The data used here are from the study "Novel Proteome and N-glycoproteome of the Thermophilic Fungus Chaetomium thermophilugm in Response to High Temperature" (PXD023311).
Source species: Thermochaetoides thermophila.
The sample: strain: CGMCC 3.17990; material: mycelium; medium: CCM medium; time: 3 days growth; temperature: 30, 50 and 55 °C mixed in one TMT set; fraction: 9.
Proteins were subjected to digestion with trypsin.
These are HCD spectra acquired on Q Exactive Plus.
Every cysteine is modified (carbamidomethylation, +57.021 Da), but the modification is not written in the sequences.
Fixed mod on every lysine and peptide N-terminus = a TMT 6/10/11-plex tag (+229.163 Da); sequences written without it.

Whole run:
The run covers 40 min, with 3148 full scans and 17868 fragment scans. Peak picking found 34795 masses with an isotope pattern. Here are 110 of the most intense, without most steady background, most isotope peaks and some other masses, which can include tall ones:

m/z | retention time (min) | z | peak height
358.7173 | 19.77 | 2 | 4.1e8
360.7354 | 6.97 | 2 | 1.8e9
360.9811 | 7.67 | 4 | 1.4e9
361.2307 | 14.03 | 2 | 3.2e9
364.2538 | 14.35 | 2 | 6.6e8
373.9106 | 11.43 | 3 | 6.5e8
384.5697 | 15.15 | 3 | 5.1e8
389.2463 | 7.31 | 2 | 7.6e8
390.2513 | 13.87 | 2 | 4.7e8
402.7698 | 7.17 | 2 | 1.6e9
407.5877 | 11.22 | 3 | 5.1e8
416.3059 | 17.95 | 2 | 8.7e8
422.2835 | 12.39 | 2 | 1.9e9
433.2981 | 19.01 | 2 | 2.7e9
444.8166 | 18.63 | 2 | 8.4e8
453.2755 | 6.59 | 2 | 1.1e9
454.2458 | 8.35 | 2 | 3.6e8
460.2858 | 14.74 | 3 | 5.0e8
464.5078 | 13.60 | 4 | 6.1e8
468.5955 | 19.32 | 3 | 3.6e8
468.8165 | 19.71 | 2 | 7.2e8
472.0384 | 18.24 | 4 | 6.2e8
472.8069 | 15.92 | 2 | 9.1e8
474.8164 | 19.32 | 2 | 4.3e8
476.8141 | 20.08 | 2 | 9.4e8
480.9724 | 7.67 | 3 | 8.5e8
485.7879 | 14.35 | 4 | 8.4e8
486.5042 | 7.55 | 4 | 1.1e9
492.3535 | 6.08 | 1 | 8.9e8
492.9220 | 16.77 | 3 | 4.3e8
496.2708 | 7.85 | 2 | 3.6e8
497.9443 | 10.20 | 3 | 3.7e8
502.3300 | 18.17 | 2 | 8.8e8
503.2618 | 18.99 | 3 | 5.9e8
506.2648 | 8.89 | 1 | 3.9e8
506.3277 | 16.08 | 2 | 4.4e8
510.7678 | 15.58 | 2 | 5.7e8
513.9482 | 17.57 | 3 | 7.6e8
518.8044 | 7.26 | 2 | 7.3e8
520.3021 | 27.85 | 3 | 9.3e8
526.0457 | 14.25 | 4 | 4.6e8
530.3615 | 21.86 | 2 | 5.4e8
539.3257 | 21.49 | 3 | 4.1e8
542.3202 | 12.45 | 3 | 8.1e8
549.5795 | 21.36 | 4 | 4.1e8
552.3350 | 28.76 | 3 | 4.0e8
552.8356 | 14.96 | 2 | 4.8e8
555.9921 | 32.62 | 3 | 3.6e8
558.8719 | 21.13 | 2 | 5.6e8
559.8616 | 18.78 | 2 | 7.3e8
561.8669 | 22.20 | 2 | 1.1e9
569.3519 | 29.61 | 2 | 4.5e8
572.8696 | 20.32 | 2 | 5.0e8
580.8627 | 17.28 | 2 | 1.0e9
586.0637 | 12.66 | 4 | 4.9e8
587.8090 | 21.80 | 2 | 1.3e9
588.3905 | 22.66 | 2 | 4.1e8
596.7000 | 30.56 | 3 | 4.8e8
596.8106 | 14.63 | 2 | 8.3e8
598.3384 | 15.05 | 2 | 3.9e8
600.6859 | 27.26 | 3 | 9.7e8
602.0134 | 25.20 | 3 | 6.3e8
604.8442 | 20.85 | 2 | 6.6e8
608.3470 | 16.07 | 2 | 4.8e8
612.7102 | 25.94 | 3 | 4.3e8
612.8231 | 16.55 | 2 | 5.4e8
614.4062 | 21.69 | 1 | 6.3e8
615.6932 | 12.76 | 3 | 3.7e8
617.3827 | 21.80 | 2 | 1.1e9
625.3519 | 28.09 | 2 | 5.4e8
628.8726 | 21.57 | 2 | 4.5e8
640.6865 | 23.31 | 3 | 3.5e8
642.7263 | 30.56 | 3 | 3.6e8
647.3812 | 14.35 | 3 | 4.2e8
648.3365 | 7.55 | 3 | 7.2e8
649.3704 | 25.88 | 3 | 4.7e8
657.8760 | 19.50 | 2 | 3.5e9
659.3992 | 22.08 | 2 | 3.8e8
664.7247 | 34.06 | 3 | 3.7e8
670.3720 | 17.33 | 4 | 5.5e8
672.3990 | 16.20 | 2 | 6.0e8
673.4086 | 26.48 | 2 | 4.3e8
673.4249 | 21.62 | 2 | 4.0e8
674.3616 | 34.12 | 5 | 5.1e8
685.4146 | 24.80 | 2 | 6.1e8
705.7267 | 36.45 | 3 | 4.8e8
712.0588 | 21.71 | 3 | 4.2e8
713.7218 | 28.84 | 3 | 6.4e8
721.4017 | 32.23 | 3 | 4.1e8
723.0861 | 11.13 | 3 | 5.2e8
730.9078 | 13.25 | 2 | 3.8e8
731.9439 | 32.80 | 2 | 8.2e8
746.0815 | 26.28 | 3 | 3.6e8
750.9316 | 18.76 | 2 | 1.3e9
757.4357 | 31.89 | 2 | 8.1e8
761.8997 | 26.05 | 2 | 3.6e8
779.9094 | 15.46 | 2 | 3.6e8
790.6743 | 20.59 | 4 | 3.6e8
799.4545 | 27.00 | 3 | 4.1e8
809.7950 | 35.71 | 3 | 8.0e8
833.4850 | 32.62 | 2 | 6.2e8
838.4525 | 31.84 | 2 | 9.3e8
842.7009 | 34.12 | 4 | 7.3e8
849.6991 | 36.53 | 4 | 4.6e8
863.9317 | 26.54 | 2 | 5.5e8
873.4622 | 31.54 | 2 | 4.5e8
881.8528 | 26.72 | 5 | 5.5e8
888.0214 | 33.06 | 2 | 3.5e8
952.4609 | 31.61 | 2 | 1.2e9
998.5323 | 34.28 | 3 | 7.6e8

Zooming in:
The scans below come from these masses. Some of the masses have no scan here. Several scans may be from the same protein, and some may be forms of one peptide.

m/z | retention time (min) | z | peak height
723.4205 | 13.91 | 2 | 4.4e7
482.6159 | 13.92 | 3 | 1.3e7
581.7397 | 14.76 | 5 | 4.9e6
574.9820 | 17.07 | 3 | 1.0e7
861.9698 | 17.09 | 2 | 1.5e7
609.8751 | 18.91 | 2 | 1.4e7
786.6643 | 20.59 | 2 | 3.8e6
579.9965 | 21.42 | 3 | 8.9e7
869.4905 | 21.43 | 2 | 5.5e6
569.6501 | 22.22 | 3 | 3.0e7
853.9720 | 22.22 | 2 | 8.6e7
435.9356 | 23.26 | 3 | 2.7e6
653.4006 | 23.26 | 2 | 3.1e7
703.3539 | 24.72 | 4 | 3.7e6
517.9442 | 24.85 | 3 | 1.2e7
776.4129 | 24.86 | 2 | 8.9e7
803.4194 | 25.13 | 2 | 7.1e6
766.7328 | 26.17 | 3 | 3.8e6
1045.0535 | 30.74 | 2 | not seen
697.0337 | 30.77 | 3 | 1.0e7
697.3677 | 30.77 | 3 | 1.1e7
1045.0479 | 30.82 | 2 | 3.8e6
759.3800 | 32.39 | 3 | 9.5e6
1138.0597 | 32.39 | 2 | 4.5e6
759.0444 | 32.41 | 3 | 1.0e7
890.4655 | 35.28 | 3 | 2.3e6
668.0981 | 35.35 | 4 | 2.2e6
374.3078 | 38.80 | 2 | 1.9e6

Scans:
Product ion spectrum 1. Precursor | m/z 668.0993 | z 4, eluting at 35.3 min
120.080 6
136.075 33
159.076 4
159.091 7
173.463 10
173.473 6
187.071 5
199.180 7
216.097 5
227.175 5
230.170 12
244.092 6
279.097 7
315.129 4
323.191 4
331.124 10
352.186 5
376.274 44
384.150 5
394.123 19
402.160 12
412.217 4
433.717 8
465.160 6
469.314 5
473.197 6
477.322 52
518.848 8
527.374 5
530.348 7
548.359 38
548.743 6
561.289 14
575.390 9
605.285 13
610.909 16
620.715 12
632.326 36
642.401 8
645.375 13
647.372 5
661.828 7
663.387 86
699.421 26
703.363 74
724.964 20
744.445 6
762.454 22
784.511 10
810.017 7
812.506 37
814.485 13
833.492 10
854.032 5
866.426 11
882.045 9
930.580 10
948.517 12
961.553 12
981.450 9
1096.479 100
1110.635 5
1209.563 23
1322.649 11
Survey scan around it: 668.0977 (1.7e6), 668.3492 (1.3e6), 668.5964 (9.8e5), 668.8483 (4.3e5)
Call: EMAAAYDDILIASQDAVDATK
ID confidence: 0.99
Matched peaks: {"y1": 376.27, "y2": 477.32, "y3": 548.36, "y4": 663.39, "y5": 762.45, "y6": 833.49, "y7": 948.52, "b3": 561.29, "b4": 632.33, "b5": 703.36, "b6": 866.43, "b7": 981.45, "b8": 1096.48, "b9": 1209.56, "b10": 1322.65, "y3-H2O": 530.35, "y4-H2O": 645.38, "y4-H2O(2+)": 323.19, "y5-H2O": 744.45, "int(AS)": 159.08, "int(DA)": 187.07, "int(IL-CO)": 199.18, "int(SQ)": 216.10, "int(IL)": 227.18, "int(QD)": 244.09, "int(YD)": 279.10, "int(QDA)": 315.13, "int(SQD)": 331.12, "int(YDD)": 394.12, "int(ASQD)": 402.16, "int(AYDD)": 465.16, "imm(Y)": 136.08, "intact tag": 230.17}

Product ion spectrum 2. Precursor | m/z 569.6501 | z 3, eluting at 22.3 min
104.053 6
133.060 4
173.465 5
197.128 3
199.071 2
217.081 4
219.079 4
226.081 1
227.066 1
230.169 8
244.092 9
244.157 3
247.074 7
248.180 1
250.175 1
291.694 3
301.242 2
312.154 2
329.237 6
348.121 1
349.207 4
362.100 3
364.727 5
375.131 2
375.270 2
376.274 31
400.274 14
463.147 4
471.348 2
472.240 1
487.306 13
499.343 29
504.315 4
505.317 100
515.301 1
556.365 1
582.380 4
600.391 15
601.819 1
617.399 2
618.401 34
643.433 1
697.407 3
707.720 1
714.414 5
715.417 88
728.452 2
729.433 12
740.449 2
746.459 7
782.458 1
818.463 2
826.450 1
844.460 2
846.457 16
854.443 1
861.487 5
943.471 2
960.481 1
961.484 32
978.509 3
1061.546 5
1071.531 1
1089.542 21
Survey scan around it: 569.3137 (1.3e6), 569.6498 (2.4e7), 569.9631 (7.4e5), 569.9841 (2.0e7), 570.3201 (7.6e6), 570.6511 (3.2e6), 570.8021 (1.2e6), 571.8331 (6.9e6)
Call: VAVTDMDQIEK
ID confidence: 0.99
Matched peaks: {"y1": 376.27, "y2": 505.32, "y3": 618.40, "y4": 746.46, "y5": 861.49, "b1": 329.24, "b2": 400.27, "b3": 499.34, "b4": 600.39, "b5": 715.42, "b6": 846.46, "b7": 961.48, "b8": 1089.54, "y2-H2O": 487.31, "y2-H2O(2+)": 244.16, "y4-H2O": 728.45, "y4-NH3": 729.43, "y4-H2O(2+)": 364.73, "y5-NH3": 844.46, "b4-H2O": 582.38, "b5-H2O": 697.41, "b7-H2O": 943.47, "b8-H2O": 1071.53, "a1": 301.24, "a3": 471.35, "a6": 818.46, "a8": 1061.55, "int(TD-H2O)": 199.07, "int(TD)": 217.08, "int(DM-CO)": 219.08, "int(DQ)": 244.09, "int(DM)": 247.07, "int(TDM)": 348.12, "int(DMD)": 362.10, "int(MDQ)": 375.13, "int(TDMD)": 463.15, "imm(M)": 104.05, "intact tag": 230.17}

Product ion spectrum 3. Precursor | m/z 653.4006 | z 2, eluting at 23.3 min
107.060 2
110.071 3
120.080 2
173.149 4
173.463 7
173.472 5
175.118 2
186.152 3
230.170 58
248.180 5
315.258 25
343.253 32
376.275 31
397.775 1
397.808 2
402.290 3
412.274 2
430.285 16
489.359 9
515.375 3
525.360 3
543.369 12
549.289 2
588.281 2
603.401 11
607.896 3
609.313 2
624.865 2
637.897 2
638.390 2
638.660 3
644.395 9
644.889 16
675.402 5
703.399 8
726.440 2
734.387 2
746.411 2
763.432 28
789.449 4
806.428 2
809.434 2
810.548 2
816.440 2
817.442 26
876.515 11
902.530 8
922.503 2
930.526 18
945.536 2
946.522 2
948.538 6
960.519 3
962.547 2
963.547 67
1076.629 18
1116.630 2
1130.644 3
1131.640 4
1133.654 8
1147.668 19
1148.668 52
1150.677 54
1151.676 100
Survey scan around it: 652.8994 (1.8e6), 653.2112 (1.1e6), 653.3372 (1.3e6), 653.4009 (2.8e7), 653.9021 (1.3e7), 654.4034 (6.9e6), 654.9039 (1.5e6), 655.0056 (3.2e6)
Call: ISLCNIK
ID confidence: 0.99
Matched peaks: {"y1": 376.28, "y2": 489.36, "y3": 603.40, "y4": 763.43, "y5": 876.52, "y6": 963.55, "b1": 343.25, "b2": 430.29, "b3": 543.37, "b4": 703.40, "b5": 817.44, "b6": 930.53, "y4-NH3": 746.41, "y6-H2O": 945.54, "y6-NH3": 946.52, "b2-H2O": 412.27, "b3-H2O": 525.36, "a1": 315.26, "a2": 402.29, "a3": 515.38, "a4": 675.40, "a5": 789.45, "a6": 902.53, "precursor-H2O(2+)": 644.40, "precursor-NH3(2+)": 644.89, "intact tag": 230.17}

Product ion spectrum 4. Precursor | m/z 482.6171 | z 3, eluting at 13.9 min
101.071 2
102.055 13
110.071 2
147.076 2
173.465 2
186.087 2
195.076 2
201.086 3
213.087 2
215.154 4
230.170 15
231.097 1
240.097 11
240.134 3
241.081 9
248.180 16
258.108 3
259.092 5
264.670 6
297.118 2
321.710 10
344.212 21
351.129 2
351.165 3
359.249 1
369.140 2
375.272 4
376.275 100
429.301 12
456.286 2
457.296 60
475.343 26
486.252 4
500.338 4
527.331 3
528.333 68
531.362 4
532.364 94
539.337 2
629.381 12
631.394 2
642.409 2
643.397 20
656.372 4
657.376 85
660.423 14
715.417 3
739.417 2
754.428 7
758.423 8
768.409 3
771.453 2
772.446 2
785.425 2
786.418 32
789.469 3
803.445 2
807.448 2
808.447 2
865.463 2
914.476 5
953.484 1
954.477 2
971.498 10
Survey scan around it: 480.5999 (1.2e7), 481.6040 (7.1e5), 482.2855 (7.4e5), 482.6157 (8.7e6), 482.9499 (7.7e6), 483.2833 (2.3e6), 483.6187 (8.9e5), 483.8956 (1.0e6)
Call: NIAEEQGVK
ID confidence: 0.99
Matched peaks: {"y1": 376.28, "y2": 475.34, "y3": 532.36, "y4": 660.42, "y5": 789.47, "b1": 344.21, "b2": 457.30, "b3": 528.33, "b4": 657.38, "b5": 786.42, "b6": 914.48, "b7": 971.50, "y1-NH3": 359.25, "y4-H2O": 642.41, "y4-NH3": 643.40, "y5-H2O": 771.45, "y5-NH3": 772.45, "b5-H2O": 768.41, "b7-H2O": 953.48, "b7-NH3": 954.48, "a2": 429.30, "a3": 500.34, "a4": 629.38, "a5": 758.42, "int(QG)": 186.09, "int(AE)": 201.09, "int(EE-CO)": 231.10, "int(EQ-H2O)": 240.10, "int(EE-H2O)": 241.08, "int(EQ)": 258.11, "int(EE)": 259.09, "imm(Q)": 101.07, "imm(E)": 102.06, "intact tag": 230.17}

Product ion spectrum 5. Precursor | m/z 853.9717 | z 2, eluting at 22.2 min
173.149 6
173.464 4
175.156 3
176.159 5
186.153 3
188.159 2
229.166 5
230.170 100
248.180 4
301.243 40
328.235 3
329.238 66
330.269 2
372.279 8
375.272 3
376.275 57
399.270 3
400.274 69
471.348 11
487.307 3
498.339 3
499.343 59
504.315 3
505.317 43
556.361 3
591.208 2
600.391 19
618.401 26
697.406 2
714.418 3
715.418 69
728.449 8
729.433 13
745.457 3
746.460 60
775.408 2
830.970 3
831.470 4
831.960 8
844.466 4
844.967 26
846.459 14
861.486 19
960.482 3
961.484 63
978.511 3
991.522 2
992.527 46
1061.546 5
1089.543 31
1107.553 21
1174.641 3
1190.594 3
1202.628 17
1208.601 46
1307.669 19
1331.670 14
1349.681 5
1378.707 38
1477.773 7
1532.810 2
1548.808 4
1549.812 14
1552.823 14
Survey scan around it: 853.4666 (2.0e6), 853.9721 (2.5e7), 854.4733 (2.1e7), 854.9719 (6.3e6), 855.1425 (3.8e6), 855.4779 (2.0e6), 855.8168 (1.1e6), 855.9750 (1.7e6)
The same neutral mass as scan 2, at another charge and at about the same time. Recurring here: that scan's b6, b7, b8, y1, y2, y3, y4 and y5.
Call: VAVTDMDQIEK
ID confidence: 0.99
Matched peaks: {"y1": 376.28, "y2": 505.32, "y3": 618.40, "y4": 746.46, "y5": 861.49, "y6": 992.53, "y7": 1107.55, "y8": 1208.60, "y9": 1307.67, "y10": 1378.71, "b1": 329.24, "b2": 400.27, "b3": 499.34, "b4": 600.39, "b5": 715.42, "b6": 846.46, "b7": 961.48, "b8": 1089.54, "b9": 1202.63, "b10": 1331.67, "y2-H2O": 487.31, "y4-H2O": 728.45, "y4-NH3": 729.43, "y5-NH3": 844.47, "y8-H2O": 1190.59, "b5-H2O": 697.41, "a1": 301.24, "a2": 372.28, "a3": 471.35, "a8": 1061.55, "precursor-H2O(2+)": 844.97, "intact tag": 230.17}

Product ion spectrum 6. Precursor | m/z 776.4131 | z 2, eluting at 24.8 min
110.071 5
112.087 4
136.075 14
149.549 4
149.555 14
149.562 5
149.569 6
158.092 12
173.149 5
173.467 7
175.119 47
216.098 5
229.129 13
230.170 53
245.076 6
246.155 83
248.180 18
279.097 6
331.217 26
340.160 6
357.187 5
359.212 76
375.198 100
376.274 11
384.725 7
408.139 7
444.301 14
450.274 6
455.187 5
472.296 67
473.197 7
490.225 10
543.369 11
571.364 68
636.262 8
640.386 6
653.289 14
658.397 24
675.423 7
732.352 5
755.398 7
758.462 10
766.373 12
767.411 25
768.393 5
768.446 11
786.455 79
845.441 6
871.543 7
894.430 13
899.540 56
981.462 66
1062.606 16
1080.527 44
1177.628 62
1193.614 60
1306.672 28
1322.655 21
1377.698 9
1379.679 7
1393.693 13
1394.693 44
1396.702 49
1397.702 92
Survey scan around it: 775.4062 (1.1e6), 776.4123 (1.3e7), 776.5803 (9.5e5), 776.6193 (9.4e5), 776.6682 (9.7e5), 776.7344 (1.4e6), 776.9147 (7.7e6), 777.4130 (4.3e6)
Call: ELVSQIYDEAR
ID confidence: 0.99
Matched peaks: {"y1": 175.12, "y2": 246.16, "y3": 375.20, "y4": 490.23, "y5": 653.29, "y6": 766.37, "y7": 894.43, "y8": 981.46, "y9": 1080.53, "y10": 1193.61, "b1": 359.21, "b2": 472.30, "b3": 571.36, "b4": 658.40, "b5": 786.46, "b6": 899.54, "b7": 1062.61, "b8": 1177.63, "b9": 1306.67, "b10": 1377.70, "y1-NH3": 158.09, "y2-NH3": 229.13, "y3-H2O": 357.19, "y4-NH3": 473.20, "y5-NH3": 636.26, "b4-H2O": 640.39, "b5-H2O": 768.45, "a1": 331.22, "a2": 444.30, "a3": 543.37, "a5": 758.46, "a6": 871.54, "precursor-H2O(2+)": 767.41, "int(SQ)": 216.10, "int(DE)": 245.08, "int(YD)": 279.10, "int(YDE)": 408.14, "imm(R-NH3)": 112.09, "imm(Y)": 136.08, "intact tag": 230.17}

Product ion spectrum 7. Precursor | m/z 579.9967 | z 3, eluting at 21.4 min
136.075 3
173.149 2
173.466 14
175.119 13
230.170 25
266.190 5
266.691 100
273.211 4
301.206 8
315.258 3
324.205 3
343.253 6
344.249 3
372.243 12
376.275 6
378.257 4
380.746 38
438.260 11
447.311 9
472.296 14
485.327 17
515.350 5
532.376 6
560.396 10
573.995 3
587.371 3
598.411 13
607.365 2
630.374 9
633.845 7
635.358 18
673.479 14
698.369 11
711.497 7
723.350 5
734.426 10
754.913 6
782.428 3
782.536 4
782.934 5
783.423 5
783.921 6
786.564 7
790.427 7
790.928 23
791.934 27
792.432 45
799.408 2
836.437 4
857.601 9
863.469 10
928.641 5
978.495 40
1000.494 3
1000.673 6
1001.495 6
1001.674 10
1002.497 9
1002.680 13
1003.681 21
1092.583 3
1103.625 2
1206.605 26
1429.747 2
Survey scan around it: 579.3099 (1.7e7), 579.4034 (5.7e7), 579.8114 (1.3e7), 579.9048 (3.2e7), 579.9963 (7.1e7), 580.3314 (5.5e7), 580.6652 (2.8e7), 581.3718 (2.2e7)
Call: IEYVEDIDKR
ID confidence: 0.99
Matched peaks: {"y1": 175.12, "y2": 532.38, "y2(2+)": 266.69, "y3(2+)": 324.21, "y4(2+)": 380.75, "y5(2+)": 438.26, "y7": 1103.63, "y8(2+)": 633.85, "y9(2+)": 698.37, "b1": 343.25, "b2": 472.30, "b3": 635.36, "b4": 734.43, "b5": 863.47, "b6": 978.50, "b8": 1206.61, "b9(2+)": 782.43, "y2-NH3": 515.35, "y3-NH3": 630.37, "a1": 315.26, "a3": 607.37, "precursor-H2O(3+)": 574.00, "imm(Y)": 136.08, "intact tag": 230.17, "b9(2+) 13C": 782.93}
Likely also present: AAIIIAK (2+, m/z 579.40): b2 372.24, y1 376.28, y2 447.31, b3 485.33, y3 560.40, b4 598.41, y4 673.48, b5 711.50, b6 782.54, y5 786.56, y6 857.60

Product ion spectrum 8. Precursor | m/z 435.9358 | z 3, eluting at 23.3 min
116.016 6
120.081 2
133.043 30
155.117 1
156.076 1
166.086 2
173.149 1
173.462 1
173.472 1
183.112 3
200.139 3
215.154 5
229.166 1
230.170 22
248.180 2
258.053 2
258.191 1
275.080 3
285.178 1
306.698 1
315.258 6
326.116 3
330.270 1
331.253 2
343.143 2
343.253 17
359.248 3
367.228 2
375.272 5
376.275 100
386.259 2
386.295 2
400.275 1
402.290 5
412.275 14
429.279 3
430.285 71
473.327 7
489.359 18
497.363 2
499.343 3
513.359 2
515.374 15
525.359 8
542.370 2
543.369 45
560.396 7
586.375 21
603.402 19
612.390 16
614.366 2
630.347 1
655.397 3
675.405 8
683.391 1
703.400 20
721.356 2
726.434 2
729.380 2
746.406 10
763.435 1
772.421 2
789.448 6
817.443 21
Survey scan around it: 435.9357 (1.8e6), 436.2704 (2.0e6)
The same neutral mass as scan 3, in a different charge state and at about the same time. Recurring here: that scan's b2, b3, b4, b5, y1, y2, y3 and y4.
Call: ISLCNIK
ID confidence: 0.99
Matched peaks: {"y1": 376.28, "y2": 489.36, "y3": 603.40, "y4": 763.44, "b1": 343.25, "b2": 430.29, "b3": 543.37, "b4": 703.40, "b5": 817.44, "y1-NH3": 359.25, "y3-NH3": 586.38, "y4-NH3": 746.41, "b2-H2O": 412.28, "b3-H2O": 525.36, "a1": 315.26, "a2": 402.29, "a3": 515.37, "a4": 675.41, "a5": 789.45, "int(CN)": 275.08, "imm(C(cam))": 133.04, "intact tag": 230.17}

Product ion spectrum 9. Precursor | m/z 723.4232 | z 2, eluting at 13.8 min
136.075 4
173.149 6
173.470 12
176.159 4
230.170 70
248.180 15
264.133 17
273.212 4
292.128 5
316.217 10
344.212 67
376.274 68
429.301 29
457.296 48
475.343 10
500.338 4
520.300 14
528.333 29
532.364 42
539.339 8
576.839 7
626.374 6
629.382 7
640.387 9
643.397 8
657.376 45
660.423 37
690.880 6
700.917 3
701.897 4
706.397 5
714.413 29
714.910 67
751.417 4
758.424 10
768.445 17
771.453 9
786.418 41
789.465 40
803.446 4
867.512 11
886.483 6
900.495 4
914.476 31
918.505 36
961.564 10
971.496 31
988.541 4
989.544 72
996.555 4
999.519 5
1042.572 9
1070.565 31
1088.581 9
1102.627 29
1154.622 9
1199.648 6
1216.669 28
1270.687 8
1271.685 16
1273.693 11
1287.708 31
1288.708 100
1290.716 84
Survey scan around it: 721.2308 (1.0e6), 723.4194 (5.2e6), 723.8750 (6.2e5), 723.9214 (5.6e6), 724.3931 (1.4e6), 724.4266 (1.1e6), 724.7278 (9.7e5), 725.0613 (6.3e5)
Same neutral mass as scan 4, in a different charge state and at about the same time. Recurring here: scan 4's b5, b6, b7, y1, y2, y3, y4 and y5.
Call: NIAEEQGVK
ID confidence: 0.99
Matched peaks: {"y1": 376.27, "y2": 475.34, "y3": 532.36, "y4": 660.42, "y5": 789.47, "y6": 918.51, "y7": 989.54, "y8": 1102.63, "b1": 344.21, "b2": 457.30, "b3": 528.33, "b4": 657.38, "b5": 786.42, "b6": 914.48, "b7": 971.50, "b8": 1070.57, "y4-NH3": 643.40, "y5-H2O": 771.45, "y6-H2O": 900.50, "a1": 316.22, "a2": 429.30, "a3": 500.34, "a4": 629.38, "a5": 758.42, "a6": 886.48, "a8": 1042.57, "precursor-H2O(2+)": 714.41, "precursor-NH3(2+)": 714.91, "intact tag": 230.17}

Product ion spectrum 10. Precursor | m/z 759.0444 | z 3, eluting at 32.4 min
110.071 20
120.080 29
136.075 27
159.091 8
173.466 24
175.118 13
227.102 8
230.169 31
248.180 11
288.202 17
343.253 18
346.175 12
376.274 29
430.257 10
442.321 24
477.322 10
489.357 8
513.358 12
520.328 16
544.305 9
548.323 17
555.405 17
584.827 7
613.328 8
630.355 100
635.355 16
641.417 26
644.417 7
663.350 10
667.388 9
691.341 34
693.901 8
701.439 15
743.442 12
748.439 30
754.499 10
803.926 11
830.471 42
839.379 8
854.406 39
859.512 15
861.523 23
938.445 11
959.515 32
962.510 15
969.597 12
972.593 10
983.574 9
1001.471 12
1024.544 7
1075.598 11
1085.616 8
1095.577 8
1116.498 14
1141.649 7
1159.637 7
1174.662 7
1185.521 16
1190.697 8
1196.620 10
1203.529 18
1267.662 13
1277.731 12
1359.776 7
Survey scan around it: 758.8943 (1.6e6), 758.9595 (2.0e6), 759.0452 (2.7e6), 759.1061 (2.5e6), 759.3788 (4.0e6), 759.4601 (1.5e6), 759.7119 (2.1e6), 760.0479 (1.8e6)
Call: QWM(+15.99)YFDSLESLPTSVAR
ID confidence: 0.99
Matched peaks: {"y1": 175.12, "y6": 630.36, "y7": 743.44, "y8": 830.47, "y9": 959.52, "y11": 1159.64, "b2": 544.31, "b3": 691.34, "b4": 854.41, "b5": 1001.47, "b6": 1116.50, "b7": 1203.53, "y6-NH3": 613.33, "b7-H2O": 1185.52, "a3": 663.35, "imm(F)": 120.08, "imm(Y)": 136.08, "imm(W)": 159.09, "intact tag": 230.17}

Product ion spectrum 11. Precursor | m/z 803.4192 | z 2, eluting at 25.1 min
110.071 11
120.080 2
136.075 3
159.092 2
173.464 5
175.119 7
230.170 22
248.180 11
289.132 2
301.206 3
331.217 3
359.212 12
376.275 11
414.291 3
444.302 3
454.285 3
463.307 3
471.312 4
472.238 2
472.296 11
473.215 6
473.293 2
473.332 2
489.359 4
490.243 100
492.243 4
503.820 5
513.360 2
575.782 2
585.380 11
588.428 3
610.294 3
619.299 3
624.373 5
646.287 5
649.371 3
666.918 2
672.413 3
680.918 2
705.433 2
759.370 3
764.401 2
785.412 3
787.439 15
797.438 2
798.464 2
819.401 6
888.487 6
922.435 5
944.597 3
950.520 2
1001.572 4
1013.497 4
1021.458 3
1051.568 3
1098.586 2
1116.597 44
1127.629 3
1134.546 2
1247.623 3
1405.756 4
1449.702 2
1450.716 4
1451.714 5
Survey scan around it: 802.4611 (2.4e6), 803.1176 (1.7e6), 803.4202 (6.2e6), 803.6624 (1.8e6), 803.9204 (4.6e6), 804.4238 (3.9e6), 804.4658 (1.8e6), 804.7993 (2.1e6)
Call: ELLSDTIDPSMR
ID confidence: 0.99
Matched peaks: {"y1": 175.12, "y4": 490.24, "y7": 819.40, "y9": 1021.46, "y10": 1134.55, "y11": 1247.62, "b1": 359.21, "b2": 472.30, "b3": 585.38, "b4": 672.41, "b5": 787.44, "b6": 888.49, "b7": 1001.57, "b8": 1116.60, "y2-NH3": 289.13, "y4-H2O": 472.24, "y4-NH3": 473.22, "b2-H2O": 454.29, "b8-H2O": 1098.59, "a1": 331.22, "a2": 444.30, "intact tag": 230.17}

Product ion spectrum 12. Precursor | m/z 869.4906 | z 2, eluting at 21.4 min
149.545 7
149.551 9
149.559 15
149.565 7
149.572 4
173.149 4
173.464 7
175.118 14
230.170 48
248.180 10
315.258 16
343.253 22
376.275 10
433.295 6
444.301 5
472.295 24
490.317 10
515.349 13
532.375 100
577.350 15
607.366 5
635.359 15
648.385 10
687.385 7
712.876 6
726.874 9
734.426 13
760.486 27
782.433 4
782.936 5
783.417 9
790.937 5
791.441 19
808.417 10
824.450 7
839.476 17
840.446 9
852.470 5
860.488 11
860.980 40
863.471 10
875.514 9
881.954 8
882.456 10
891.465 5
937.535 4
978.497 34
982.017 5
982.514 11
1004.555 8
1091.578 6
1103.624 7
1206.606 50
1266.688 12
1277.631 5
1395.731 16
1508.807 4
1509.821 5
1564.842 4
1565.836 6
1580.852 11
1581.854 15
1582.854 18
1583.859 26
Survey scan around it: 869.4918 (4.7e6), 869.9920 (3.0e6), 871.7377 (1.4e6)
The same neutral mass as scan 7, at another charge and at about the same time. Shared peaks include that scan's b4, b5, b6, b8, b9(2+), y1, y2 and y7.
Call: IEYVEDIDKR
ID confidence: 0.99
Matched peaks: {"y1": 175.12, "y2": 532.38, "y4": 760.49, "y5": 875.51, "y6": 1004.56, "y7": 1103.62, "y8": 1266.69, "y9": 1395.73, "b1": 343.25, "b2": 472.30, "b3": 635.36, "b4": 734.43, "b5": 863.47, "b6": 978.50, "b7": 1091.58, "b8": 1206.61, "b9(2+)": 782.43, "y2-NH3": 515.35, "a1": 315.26, "a2": 444.30, "a3": 607.37, "precursor-H2O(2+)": 860.49, "precursor-NH3(2+)": 860.98, "intact tag": 230.17, "b9(2+) 13C": 782.94}

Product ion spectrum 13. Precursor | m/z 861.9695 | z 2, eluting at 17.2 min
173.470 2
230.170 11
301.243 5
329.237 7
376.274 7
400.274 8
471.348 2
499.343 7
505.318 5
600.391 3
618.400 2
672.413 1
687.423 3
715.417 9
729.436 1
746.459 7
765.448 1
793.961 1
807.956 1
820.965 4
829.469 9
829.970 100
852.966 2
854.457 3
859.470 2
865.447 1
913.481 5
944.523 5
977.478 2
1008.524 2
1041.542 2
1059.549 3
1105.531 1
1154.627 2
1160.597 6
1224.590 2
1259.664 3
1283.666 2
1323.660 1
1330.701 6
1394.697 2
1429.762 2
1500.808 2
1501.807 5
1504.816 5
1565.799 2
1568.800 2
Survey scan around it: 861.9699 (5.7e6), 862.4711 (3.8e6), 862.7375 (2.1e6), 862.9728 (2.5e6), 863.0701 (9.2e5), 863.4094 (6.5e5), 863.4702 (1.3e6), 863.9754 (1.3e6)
Relative to scan 5, this peptide measures about 16.00 Da heavier. The peaks in common include scan 5's b2, b3, b4, b5, y1, y2, y3 and y4. Moved by the same mass: that scan's b7 to 977.48, b8 to 1105.53, y6 to 1008.52, y8 to 1224.59, y9 to 1323.66.
Call: VAVTDM(+15.99)DQIEK
ID confidence: 0.99
Matched peaks: {"y1": 376.27, "y2": 505.32, "y3": 618.40, "y4": 746.46, "y6": 1008.52, "y8": 1224.59, "y9": 1323.66, "y10": 1394.70, "b1": 329.24, "b2": 400.27, "b3": 499.34, "b4": 600.39, "b5": 715.42, "b7": 977.48, "b8": 1105.53, "y4-NH3": 729.44, "y6-CH4SO": 944.52, "y7-CH4SO": 1059.55, "y8-CH4SO": 1160.60, "y9-CH4SO": 1259.66, "y10-CH4SO": 1330.70, "b7-CH4SO": 913.48, "b8-CH4SO": 1041.54, "b9-CH4SO": 1154.63, "b10-CH4SO": 1283.67, "a1": 301.24, "a3": 471.35, "a5": 687.42, "precursor-CH4SO(2+)": 829.97, "precursor-H2O(2+)": 852.97, "intact tag": 230.17}

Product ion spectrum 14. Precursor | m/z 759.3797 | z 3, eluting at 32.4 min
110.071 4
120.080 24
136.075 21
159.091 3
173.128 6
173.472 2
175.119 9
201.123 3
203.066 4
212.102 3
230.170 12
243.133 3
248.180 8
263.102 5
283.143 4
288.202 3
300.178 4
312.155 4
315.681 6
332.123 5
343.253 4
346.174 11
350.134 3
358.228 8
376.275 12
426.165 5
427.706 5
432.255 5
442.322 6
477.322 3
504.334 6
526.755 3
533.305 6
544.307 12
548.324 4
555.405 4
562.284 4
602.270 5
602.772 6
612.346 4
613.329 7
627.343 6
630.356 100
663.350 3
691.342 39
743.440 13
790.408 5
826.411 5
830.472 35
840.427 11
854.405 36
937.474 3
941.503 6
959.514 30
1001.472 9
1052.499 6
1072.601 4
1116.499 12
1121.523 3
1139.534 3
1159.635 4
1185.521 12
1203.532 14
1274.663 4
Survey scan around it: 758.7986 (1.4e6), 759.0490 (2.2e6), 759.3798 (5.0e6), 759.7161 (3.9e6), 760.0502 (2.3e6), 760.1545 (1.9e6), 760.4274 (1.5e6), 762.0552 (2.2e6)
Call: QWM(+15.99)YFDSLESLPTSVAR via the M+1 peak
ID confidence: 0.99
Matched peaks: {"y1": 175.12, "y4": 432.26, "y5": 533.31, "y6": 630.36, "y6(2+)": 315.68, "y7": 743.44, "y8": 830.47, "y9": 959.51, "y10": 1072.60, "y11": 1159.64, "y12": 1274.66, "b1": 358.23, "b2": 544.31, "b3": 691.34, "b4": 854.41, "b5": 1001.47, "b6": 1116.50, "b7": 1203.53, "y6-H2O": 612.35, "y6-NH3": 613.33, "y9-H2O": 941.50, "b3-CH4SO": 627.34, "b4-CH4SO": 790.41, "b5-CH4SO": 937.47, "b6-CH4SO": 1052.50, "b7-CH4SO": 1139.53, "b7-H2O": 1185.52, "a3": 663.35, "a4": 826.41, "int(SL-CO)": 173.13, "int(SL)": 201.12, "int(DS)": 203.07, "int(LE)": 243.13, "int(FD)": 263.10, "int(FDS-H2O)": 332.12, "int(FDS)": 350.13, "int(YFD)": 426.17, "imm(F)": 120.08, "imm(Y)": 136.08, "imm(W)": 159.09, "intact tag": 230.17}

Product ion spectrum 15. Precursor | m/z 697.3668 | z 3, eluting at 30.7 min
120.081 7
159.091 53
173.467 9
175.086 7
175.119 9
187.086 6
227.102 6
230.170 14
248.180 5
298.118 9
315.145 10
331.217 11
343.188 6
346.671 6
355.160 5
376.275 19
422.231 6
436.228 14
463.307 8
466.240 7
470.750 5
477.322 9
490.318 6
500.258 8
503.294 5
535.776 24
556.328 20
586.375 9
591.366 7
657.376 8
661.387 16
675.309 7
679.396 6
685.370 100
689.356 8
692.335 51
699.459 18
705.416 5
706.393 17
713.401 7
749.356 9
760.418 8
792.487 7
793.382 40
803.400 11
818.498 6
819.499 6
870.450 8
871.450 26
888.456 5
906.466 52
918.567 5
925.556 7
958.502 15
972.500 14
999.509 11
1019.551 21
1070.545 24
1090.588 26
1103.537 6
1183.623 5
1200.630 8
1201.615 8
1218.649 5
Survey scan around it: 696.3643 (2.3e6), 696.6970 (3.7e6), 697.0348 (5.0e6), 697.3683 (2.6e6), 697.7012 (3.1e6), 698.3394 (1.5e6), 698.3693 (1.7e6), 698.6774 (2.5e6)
Call: TPQEWQAILTPEQYR via the M+1 peak
ID confidence: 0.99
Matched peaks: {"y1": 175.12, "y3": 466.24, "y5": 692.34, "y5(2+)": 346.67, "y6": 793.38, "y7": 906.47, "y8": 1019.55, "y9": 1090.59, "y10": 1218.65, "b1": 331.22, "b3": 556.33, "b4": 685.37, "b5": 871.45, "b6": 999.51, "b7": 1070.55, "b8": 1183.62, "y5-NH3": 675.31, "y7-H2O": 888.46, "y10-H2O": 1200.63, "y10-NH3": 1201.62, "a4": 657.38, "int(PE)": 227.10, "int(WQ)": 315.15, "int(PQE)": 355.16, "imm(W)": 159.09, "intact tag": 230.17}

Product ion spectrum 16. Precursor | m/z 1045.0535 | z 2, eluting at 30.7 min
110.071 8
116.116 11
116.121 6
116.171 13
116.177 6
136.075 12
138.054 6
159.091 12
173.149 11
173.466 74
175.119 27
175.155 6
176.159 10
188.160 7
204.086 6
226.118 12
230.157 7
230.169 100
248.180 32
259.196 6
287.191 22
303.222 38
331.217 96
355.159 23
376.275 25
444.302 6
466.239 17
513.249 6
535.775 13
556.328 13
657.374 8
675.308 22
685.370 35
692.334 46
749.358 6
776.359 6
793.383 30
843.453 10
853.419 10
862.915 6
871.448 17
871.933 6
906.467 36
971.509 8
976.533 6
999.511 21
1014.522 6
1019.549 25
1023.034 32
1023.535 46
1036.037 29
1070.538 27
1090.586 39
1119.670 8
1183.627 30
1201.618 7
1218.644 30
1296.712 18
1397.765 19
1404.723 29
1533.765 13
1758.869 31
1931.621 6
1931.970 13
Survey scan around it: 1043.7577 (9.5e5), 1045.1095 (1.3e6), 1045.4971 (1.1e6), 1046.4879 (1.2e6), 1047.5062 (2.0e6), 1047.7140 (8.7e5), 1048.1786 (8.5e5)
Call: TPQEWQAILTPEQYR
ID confidence: 0.90
Matched peaks: {"y1": 175.12, "y3": 466.24, "y5": 692.33, "y6": 793.38, "y7": 906.47, "y8": 1019.55, "y9": 1090.59, "y10": 1218.64, "y11": 1404.72, "y12": 1533.77, "y14": 1758.87, "b1": 331.22, "b3": 556.33, "b4": 685.37, "b5": 871.45, "b6": 999.51, "b7": 1070.54, "b8": 1183.63, "b9": 1296.71, "b10": 1397.77, "y5-NH3": 675.31, "y6-NH3": 776.36, "y10-NH3": 1201.62, "a1": 303.22, "a4": 657.37, "a5": 843.45, "a6": 971.51, "precursor-H2O(2+)": 1036.04, "int(PQ)": 226.12, "int(PQE)": 355.16, "imm(Y)": 136.08, "imm(W)": 159.09, "intact tag": 230.17}

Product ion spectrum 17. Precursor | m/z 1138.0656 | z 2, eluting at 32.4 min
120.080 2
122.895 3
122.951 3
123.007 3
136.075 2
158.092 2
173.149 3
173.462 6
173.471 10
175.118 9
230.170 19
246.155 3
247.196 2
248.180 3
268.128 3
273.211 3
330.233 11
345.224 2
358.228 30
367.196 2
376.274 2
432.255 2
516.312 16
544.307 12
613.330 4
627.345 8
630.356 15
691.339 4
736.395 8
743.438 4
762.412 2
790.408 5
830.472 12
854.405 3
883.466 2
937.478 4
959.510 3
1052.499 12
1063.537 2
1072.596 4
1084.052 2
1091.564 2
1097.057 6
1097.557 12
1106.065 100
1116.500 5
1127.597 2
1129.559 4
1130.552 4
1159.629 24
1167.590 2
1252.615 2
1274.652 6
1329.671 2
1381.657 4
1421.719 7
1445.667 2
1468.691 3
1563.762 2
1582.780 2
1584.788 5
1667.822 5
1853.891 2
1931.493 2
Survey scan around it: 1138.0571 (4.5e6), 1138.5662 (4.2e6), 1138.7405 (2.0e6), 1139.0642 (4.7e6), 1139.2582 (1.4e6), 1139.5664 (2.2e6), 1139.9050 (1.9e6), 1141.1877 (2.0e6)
Same neutral mass as scan 10, at another charge and at about the same time. Recurring here: that scan's b4, b6, y1, y6, y7, y8, y9 and y11.
Call: QWM(+15.99)YFDSLESLPTSVAR
ID confidence: 0.99
Matched peaks: {"y1": 175.12, "y2": 246.16, "y3": 345.22, "y4": 432.26, "y6": 630.36, "y7": 743.44, "y8": 830.47, "y9": 959.51, "y10": 1072.60, "y11": 1159.63, "y12": 1274.65, "y13": 1421.72, "y14": 1584.79, "b1": 358.23, "b2": 544.31, "b3": 691.34, "b4": 854.41, "b6": 1116.50, "b9": 1445.67, "y1-NH3": 158.09, "y6-NH3": 613.33, "y15-CH4SO": 1667.82, "y16-CH4SO": 1853.89, "b3-CH4SO": 627.35, "b4-CH4SO": 790.41, "b5-CH4SO": 937.48, "b6-CH4SO": 1052.50, "b8-CH4SO": 1252.62, "b9-CH4SO": 1381.66, "b10-CH4SO": 1468.69, "a1": 330.23, "a2": 516.31, "precursor-CH4SO(2+)": 1106.07, "precursor-NH3(2+)": 1129.56, "imm(F)": 120.08, "imm(Y)": 136.08, "intact tag": 230.17}

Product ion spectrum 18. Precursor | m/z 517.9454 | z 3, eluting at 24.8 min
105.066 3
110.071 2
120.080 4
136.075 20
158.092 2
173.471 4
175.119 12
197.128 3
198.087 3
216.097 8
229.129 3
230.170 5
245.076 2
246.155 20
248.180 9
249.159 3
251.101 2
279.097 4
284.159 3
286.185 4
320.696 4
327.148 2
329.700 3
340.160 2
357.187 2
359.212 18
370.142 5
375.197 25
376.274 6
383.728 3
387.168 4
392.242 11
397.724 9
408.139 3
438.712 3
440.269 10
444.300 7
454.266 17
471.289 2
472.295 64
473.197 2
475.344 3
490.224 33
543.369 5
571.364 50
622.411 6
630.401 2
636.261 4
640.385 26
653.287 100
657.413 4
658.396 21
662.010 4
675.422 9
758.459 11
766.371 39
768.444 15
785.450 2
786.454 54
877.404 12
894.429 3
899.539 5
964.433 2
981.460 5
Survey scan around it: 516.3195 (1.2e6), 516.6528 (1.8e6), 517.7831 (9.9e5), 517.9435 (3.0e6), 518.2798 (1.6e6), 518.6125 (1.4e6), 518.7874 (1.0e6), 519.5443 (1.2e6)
The same neutral mass as scan 6, at another charge and at about the same time. The peaks in common include scan 6's y1, y2, y3, y4, y5, y6, y7 and y8.
Call: ELVSQIYDEAR
ID confidence: 0.99
Matched peaks: {"y1": 175.12, "y2": 246.16, "y3": 375.20, "y4": 490.22, "y5": 653.29, "y5(2+)": 327.15, "y6": 766.37, "y7": 894.43, "y8": 981.46, "b1": 359.21, "b2": 472.30, "b3": 571.36, "b4": 658.40, "b5": 786.45, "b6": 899.54, "y1-NH3": 158.09, "y2-NH3": 229.13, "y3-H2O": 357.19, "y4-NH3": 473.20, "y5-NH3": 636.26, "y7-NH3": 877.40, "y7-H2O(2+)": 438.71, "y8-NH3": 964.43, "b4-H2O": 640.39, "b5-H2O": 768.44, "a2": 444.30, "a3": 543.37, "a4": 630.40, "a5": 758.46, "int(SQ-H2O)": 198.09, "int(SQ)": 216.10, "int(DE)": 245.08, "int(YD-CO)": 251.10, "int(YD)": 279.10, "int(YDE)": 408.14, "imm(Y)": 136.08, "intact tag": 230.17}

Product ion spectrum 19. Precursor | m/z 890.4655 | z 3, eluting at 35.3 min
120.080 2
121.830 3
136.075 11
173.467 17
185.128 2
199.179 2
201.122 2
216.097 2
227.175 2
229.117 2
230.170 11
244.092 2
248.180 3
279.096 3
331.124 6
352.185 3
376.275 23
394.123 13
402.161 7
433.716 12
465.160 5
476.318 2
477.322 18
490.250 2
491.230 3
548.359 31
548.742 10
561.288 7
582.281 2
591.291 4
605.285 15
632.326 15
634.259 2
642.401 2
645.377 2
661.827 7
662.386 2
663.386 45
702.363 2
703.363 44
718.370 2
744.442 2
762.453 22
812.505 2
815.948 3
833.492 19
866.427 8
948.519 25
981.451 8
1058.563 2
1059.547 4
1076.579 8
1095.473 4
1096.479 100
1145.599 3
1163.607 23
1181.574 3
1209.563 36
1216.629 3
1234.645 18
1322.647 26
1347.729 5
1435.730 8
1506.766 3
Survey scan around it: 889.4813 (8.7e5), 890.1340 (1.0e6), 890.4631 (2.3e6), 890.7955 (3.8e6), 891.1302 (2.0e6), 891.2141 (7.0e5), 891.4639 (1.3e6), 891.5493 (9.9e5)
The same neutral mass as scan 1, in a different charge state and at about the same time. Shared peaks include scan 1's b10, y1, y2, y3, y4, y5, y6 and y7.
Call: EMAAAYDDILIASQDAVDATK
ID confidence: 0.99
Matched peaks: {"y1": 376.28, "y2": 477.32, "y3": 548.36, "y4": 663.39, "y5": 762.45, "y6": 833.49, "y7": 948.52, "y8": 1076.58, "y9": 1163.61, "y10": 1234.65, "y11": 1347.73, "b2": 490.25, "b3": 561.29, "b4": 632.33, "b5": 703.36, "b6": 866.43, "b7": 981.45, "b8": 1096.48, "b9": 1209.56, "b10": 1322.65, "b11": 1435.73, "b12": 1506.77, "y4-H2O": 645.38, "y5-H2O": 744.44, "y8-H2O": 1058.56, "y8-NH3": 1059.55, "y9-H2O": 1145.60, "y10-H2O": 1216.63, "a9": 1181.57, "int(IA)": 185.13, "int(IL-CO)": 199.18, "int(DI-CO)": 201.12, "int(SQ)": 216.10, "int(IL)": 227.18, "int(DI)": 229.12, "int(QD)": 244.09, "int(YD)": 279.10, "int(SQD)": 331.12, "int(YDD)": 394.12, "int(ASQD)": 402.16, "int(AYDD)": 465.16, "imm(Y)": 136.08, "intact tag": 230.17}

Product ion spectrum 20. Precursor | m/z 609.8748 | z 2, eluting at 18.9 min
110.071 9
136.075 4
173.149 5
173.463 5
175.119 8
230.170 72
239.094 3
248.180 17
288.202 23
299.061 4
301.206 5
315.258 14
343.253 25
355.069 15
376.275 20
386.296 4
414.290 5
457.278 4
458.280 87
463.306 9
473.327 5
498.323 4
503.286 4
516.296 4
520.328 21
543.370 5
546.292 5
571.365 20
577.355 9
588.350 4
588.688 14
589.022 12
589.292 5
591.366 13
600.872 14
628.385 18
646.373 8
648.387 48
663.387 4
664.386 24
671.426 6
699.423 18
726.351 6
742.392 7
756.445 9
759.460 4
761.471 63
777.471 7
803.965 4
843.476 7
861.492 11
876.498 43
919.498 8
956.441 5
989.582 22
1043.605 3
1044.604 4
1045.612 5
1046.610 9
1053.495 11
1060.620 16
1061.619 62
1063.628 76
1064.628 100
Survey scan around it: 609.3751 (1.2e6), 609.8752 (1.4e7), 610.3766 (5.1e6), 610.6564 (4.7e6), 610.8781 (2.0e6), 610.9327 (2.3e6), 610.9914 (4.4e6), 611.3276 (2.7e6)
Call: LDLGAGSK
ID confidence: 0.99
Matched peaks: {"y1": 376.28, "y2": 463.31, "y3": 520.33, "y4": 591.37, "y5": 648.39, "y6": 761.47, "y7": 876.50, "b1": 343.25, "b2": 458.28, "b3": 571.37, "b4": 628.39, "b5": 699.42, "b6": 756.45, "b7": 843.48, "a1": 315.26, "a3": 543.37, "a5": 671.43, "precursor-H2O(2+)": 600.87, "intact tag": 230.17}

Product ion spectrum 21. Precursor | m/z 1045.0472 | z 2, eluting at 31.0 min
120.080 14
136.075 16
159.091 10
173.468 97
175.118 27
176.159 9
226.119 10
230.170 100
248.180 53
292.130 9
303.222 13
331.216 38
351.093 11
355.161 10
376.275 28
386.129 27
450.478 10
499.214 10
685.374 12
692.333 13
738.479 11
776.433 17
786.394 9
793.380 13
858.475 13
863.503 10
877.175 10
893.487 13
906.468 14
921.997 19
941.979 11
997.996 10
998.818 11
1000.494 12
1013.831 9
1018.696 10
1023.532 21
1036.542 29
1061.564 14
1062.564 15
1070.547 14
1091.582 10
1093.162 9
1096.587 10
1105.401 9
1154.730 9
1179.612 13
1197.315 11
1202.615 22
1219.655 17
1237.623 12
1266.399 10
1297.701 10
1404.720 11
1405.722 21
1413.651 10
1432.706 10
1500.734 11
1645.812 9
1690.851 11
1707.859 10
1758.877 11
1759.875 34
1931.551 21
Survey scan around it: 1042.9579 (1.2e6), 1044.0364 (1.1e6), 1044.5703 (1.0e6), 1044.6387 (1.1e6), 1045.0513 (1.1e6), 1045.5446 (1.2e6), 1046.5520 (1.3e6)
Same precursor as scan 16 and at about the same time. The peaks in common include scan 16's b4, b7, y1, y5, y6, y7, y11 and y14.
Call: TPQEWQAILTPEQYR
ID confidence: 0.99
Matched peaks: {"y1": 175.12, "y5": 692.33, "y6": 793.38, "y7": 906.47, "y11": 1404.72, "y14": 1758.88, "b1": 331.22, "b4": 685.37, "b7": 1070.55, "a1": 303.22, "int(PQE)": 355.16, "imm(Y)": 136.08, "imm(W)": 159.09, "intact tag": 230.17}

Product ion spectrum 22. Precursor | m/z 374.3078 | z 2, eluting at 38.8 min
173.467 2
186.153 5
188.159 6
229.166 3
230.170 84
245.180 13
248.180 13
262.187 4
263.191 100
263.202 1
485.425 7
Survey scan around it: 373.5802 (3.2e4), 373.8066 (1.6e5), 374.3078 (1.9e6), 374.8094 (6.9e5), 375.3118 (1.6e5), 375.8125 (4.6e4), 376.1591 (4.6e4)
Call: unknown

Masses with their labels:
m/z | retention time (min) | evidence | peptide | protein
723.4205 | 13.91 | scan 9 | NIAEEQGVK | peptidylprolyl isomerase (G0S447)
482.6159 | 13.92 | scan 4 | NIAEEQGVK | peptidylprolyl isomerase (G0S447)
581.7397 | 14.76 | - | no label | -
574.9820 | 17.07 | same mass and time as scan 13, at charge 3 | VAVTDM(+15.99)DQIEK | peptidylprolyl isomerase (G0S447)
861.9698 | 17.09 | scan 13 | VAVTDM(+15.99)DQIEK | peptidylprolyl isomerase (G0S447)
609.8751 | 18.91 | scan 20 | LDLGAGSK | Signal recognition particle subunit SRP68 (G0S5V2)
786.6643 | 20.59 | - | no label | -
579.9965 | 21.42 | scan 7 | IEYVEDIDKR | ATP-dependent RNA helicase DED1 (G0SG53)
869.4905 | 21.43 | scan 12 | IEYVEDIDKR | ATP-dependent RNA helicase DED1 (G0SG53)
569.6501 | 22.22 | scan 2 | VAVTDMDQIEK | peptidylprolyl isomerase (G0S447)
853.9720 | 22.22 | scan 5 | VAVTDMDQIEK | peptidylprolyl isomerase (G0S447)
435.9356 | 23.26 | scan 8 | ISLCNIK | ATP-dependent RNA helicase DED1 (G0SG53)
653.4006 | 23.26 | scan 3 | ISLCNIK | ATP-dependent RNA helicase DED1 (G0SG53)
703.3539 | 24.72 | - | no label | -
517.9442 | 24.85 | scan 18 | ELVSQIYDEAR | ATP-dependent RNA helicase DED1 (G0SG53)
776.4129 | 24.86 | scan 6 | ELVSQIYDEAR | ATP-dependent RNA helicase DED1 (G0SG53)
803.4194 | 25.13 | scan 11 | ELLSDTIDPSMR | Signal recognition particle subunit SRP68 (G0S5V2)
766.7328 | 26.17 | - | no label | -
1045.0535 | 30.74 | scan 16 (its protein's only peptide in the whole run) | TPQEWQAILTPEQYR | Peptide-methionine (R)-S-oxide reductase (G0S911) (rests on one peptide)
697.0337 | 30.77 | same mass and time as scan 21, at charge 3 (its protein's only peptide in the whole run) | TPQEWQAILTPEQYR | Peptide-methionine (R)-S-oxide reductase (G0S911) (rests on one peptide)
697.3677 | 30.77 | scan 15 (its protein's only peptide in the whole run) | TPQEWQAILTPEQYR via the M+1 peak | Peptide-methionine (R)-S-oxide reductase (G0S911) (rests on one peptide)
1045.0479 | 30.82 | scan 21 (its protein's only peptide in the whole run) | TPQEWQAILTPEQYR | Peptide-methionine (R)-S-oxide reductase (G0S911) (rests on one peptide)
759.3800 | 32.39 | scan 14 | QWM(+15.99)YFDSLESLPTSVAR via the M+1 peak | peptidylprolyl isomerase (G0S447)
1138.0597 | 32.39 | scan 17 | QWM(+15.99)YFDSLESLPTSVAR | peptidylprolyl isomerase (G0S447)
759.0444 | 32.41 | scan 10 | QWM(+15.99)YFDSLESLPTSVAR | peptidylprolyl isomerase (G0S447)
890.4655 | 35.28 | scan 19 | EMAAAYDDILIASQDAVDATK | Signal recognition particle subunit SRP68 (G0S5V2)
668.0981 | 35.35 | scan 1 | EMAAAYDDILIASQDAVDATK | Signal recognition particle subunit SRP68 (G0S5V2)
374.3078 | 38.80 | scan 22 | no label | -

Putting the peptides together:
- Scans 1, 11, 19 and 20: 3 peptides of Signal recognition particle subunit SRP68 (CTHT_0033730, G0S5V2, Chaetomium thermophilum). These scans cover residues 181-192, 293-313 and 365-372 of its 628 residues.
- Scans 2, 4, 5, 9, 10, 13, 14 and 17: 3 peptides of peptidylprolyl isomerase (CTHT_0030680, G0S447, Chaetomium thermophilum). These scans cover residues 488-496, 543-559 and 620-630 of its 1181 residues.
- Scans 3, 6, 7, 8, 12 and 18: 3 peptides of ATP-dependent RNA helicase DED1 (CTHT_0065070, G0SG53, Chaetomium thermophilum). These scans cover residues 274-284, 333-339 and 416-425 of its 658 residues.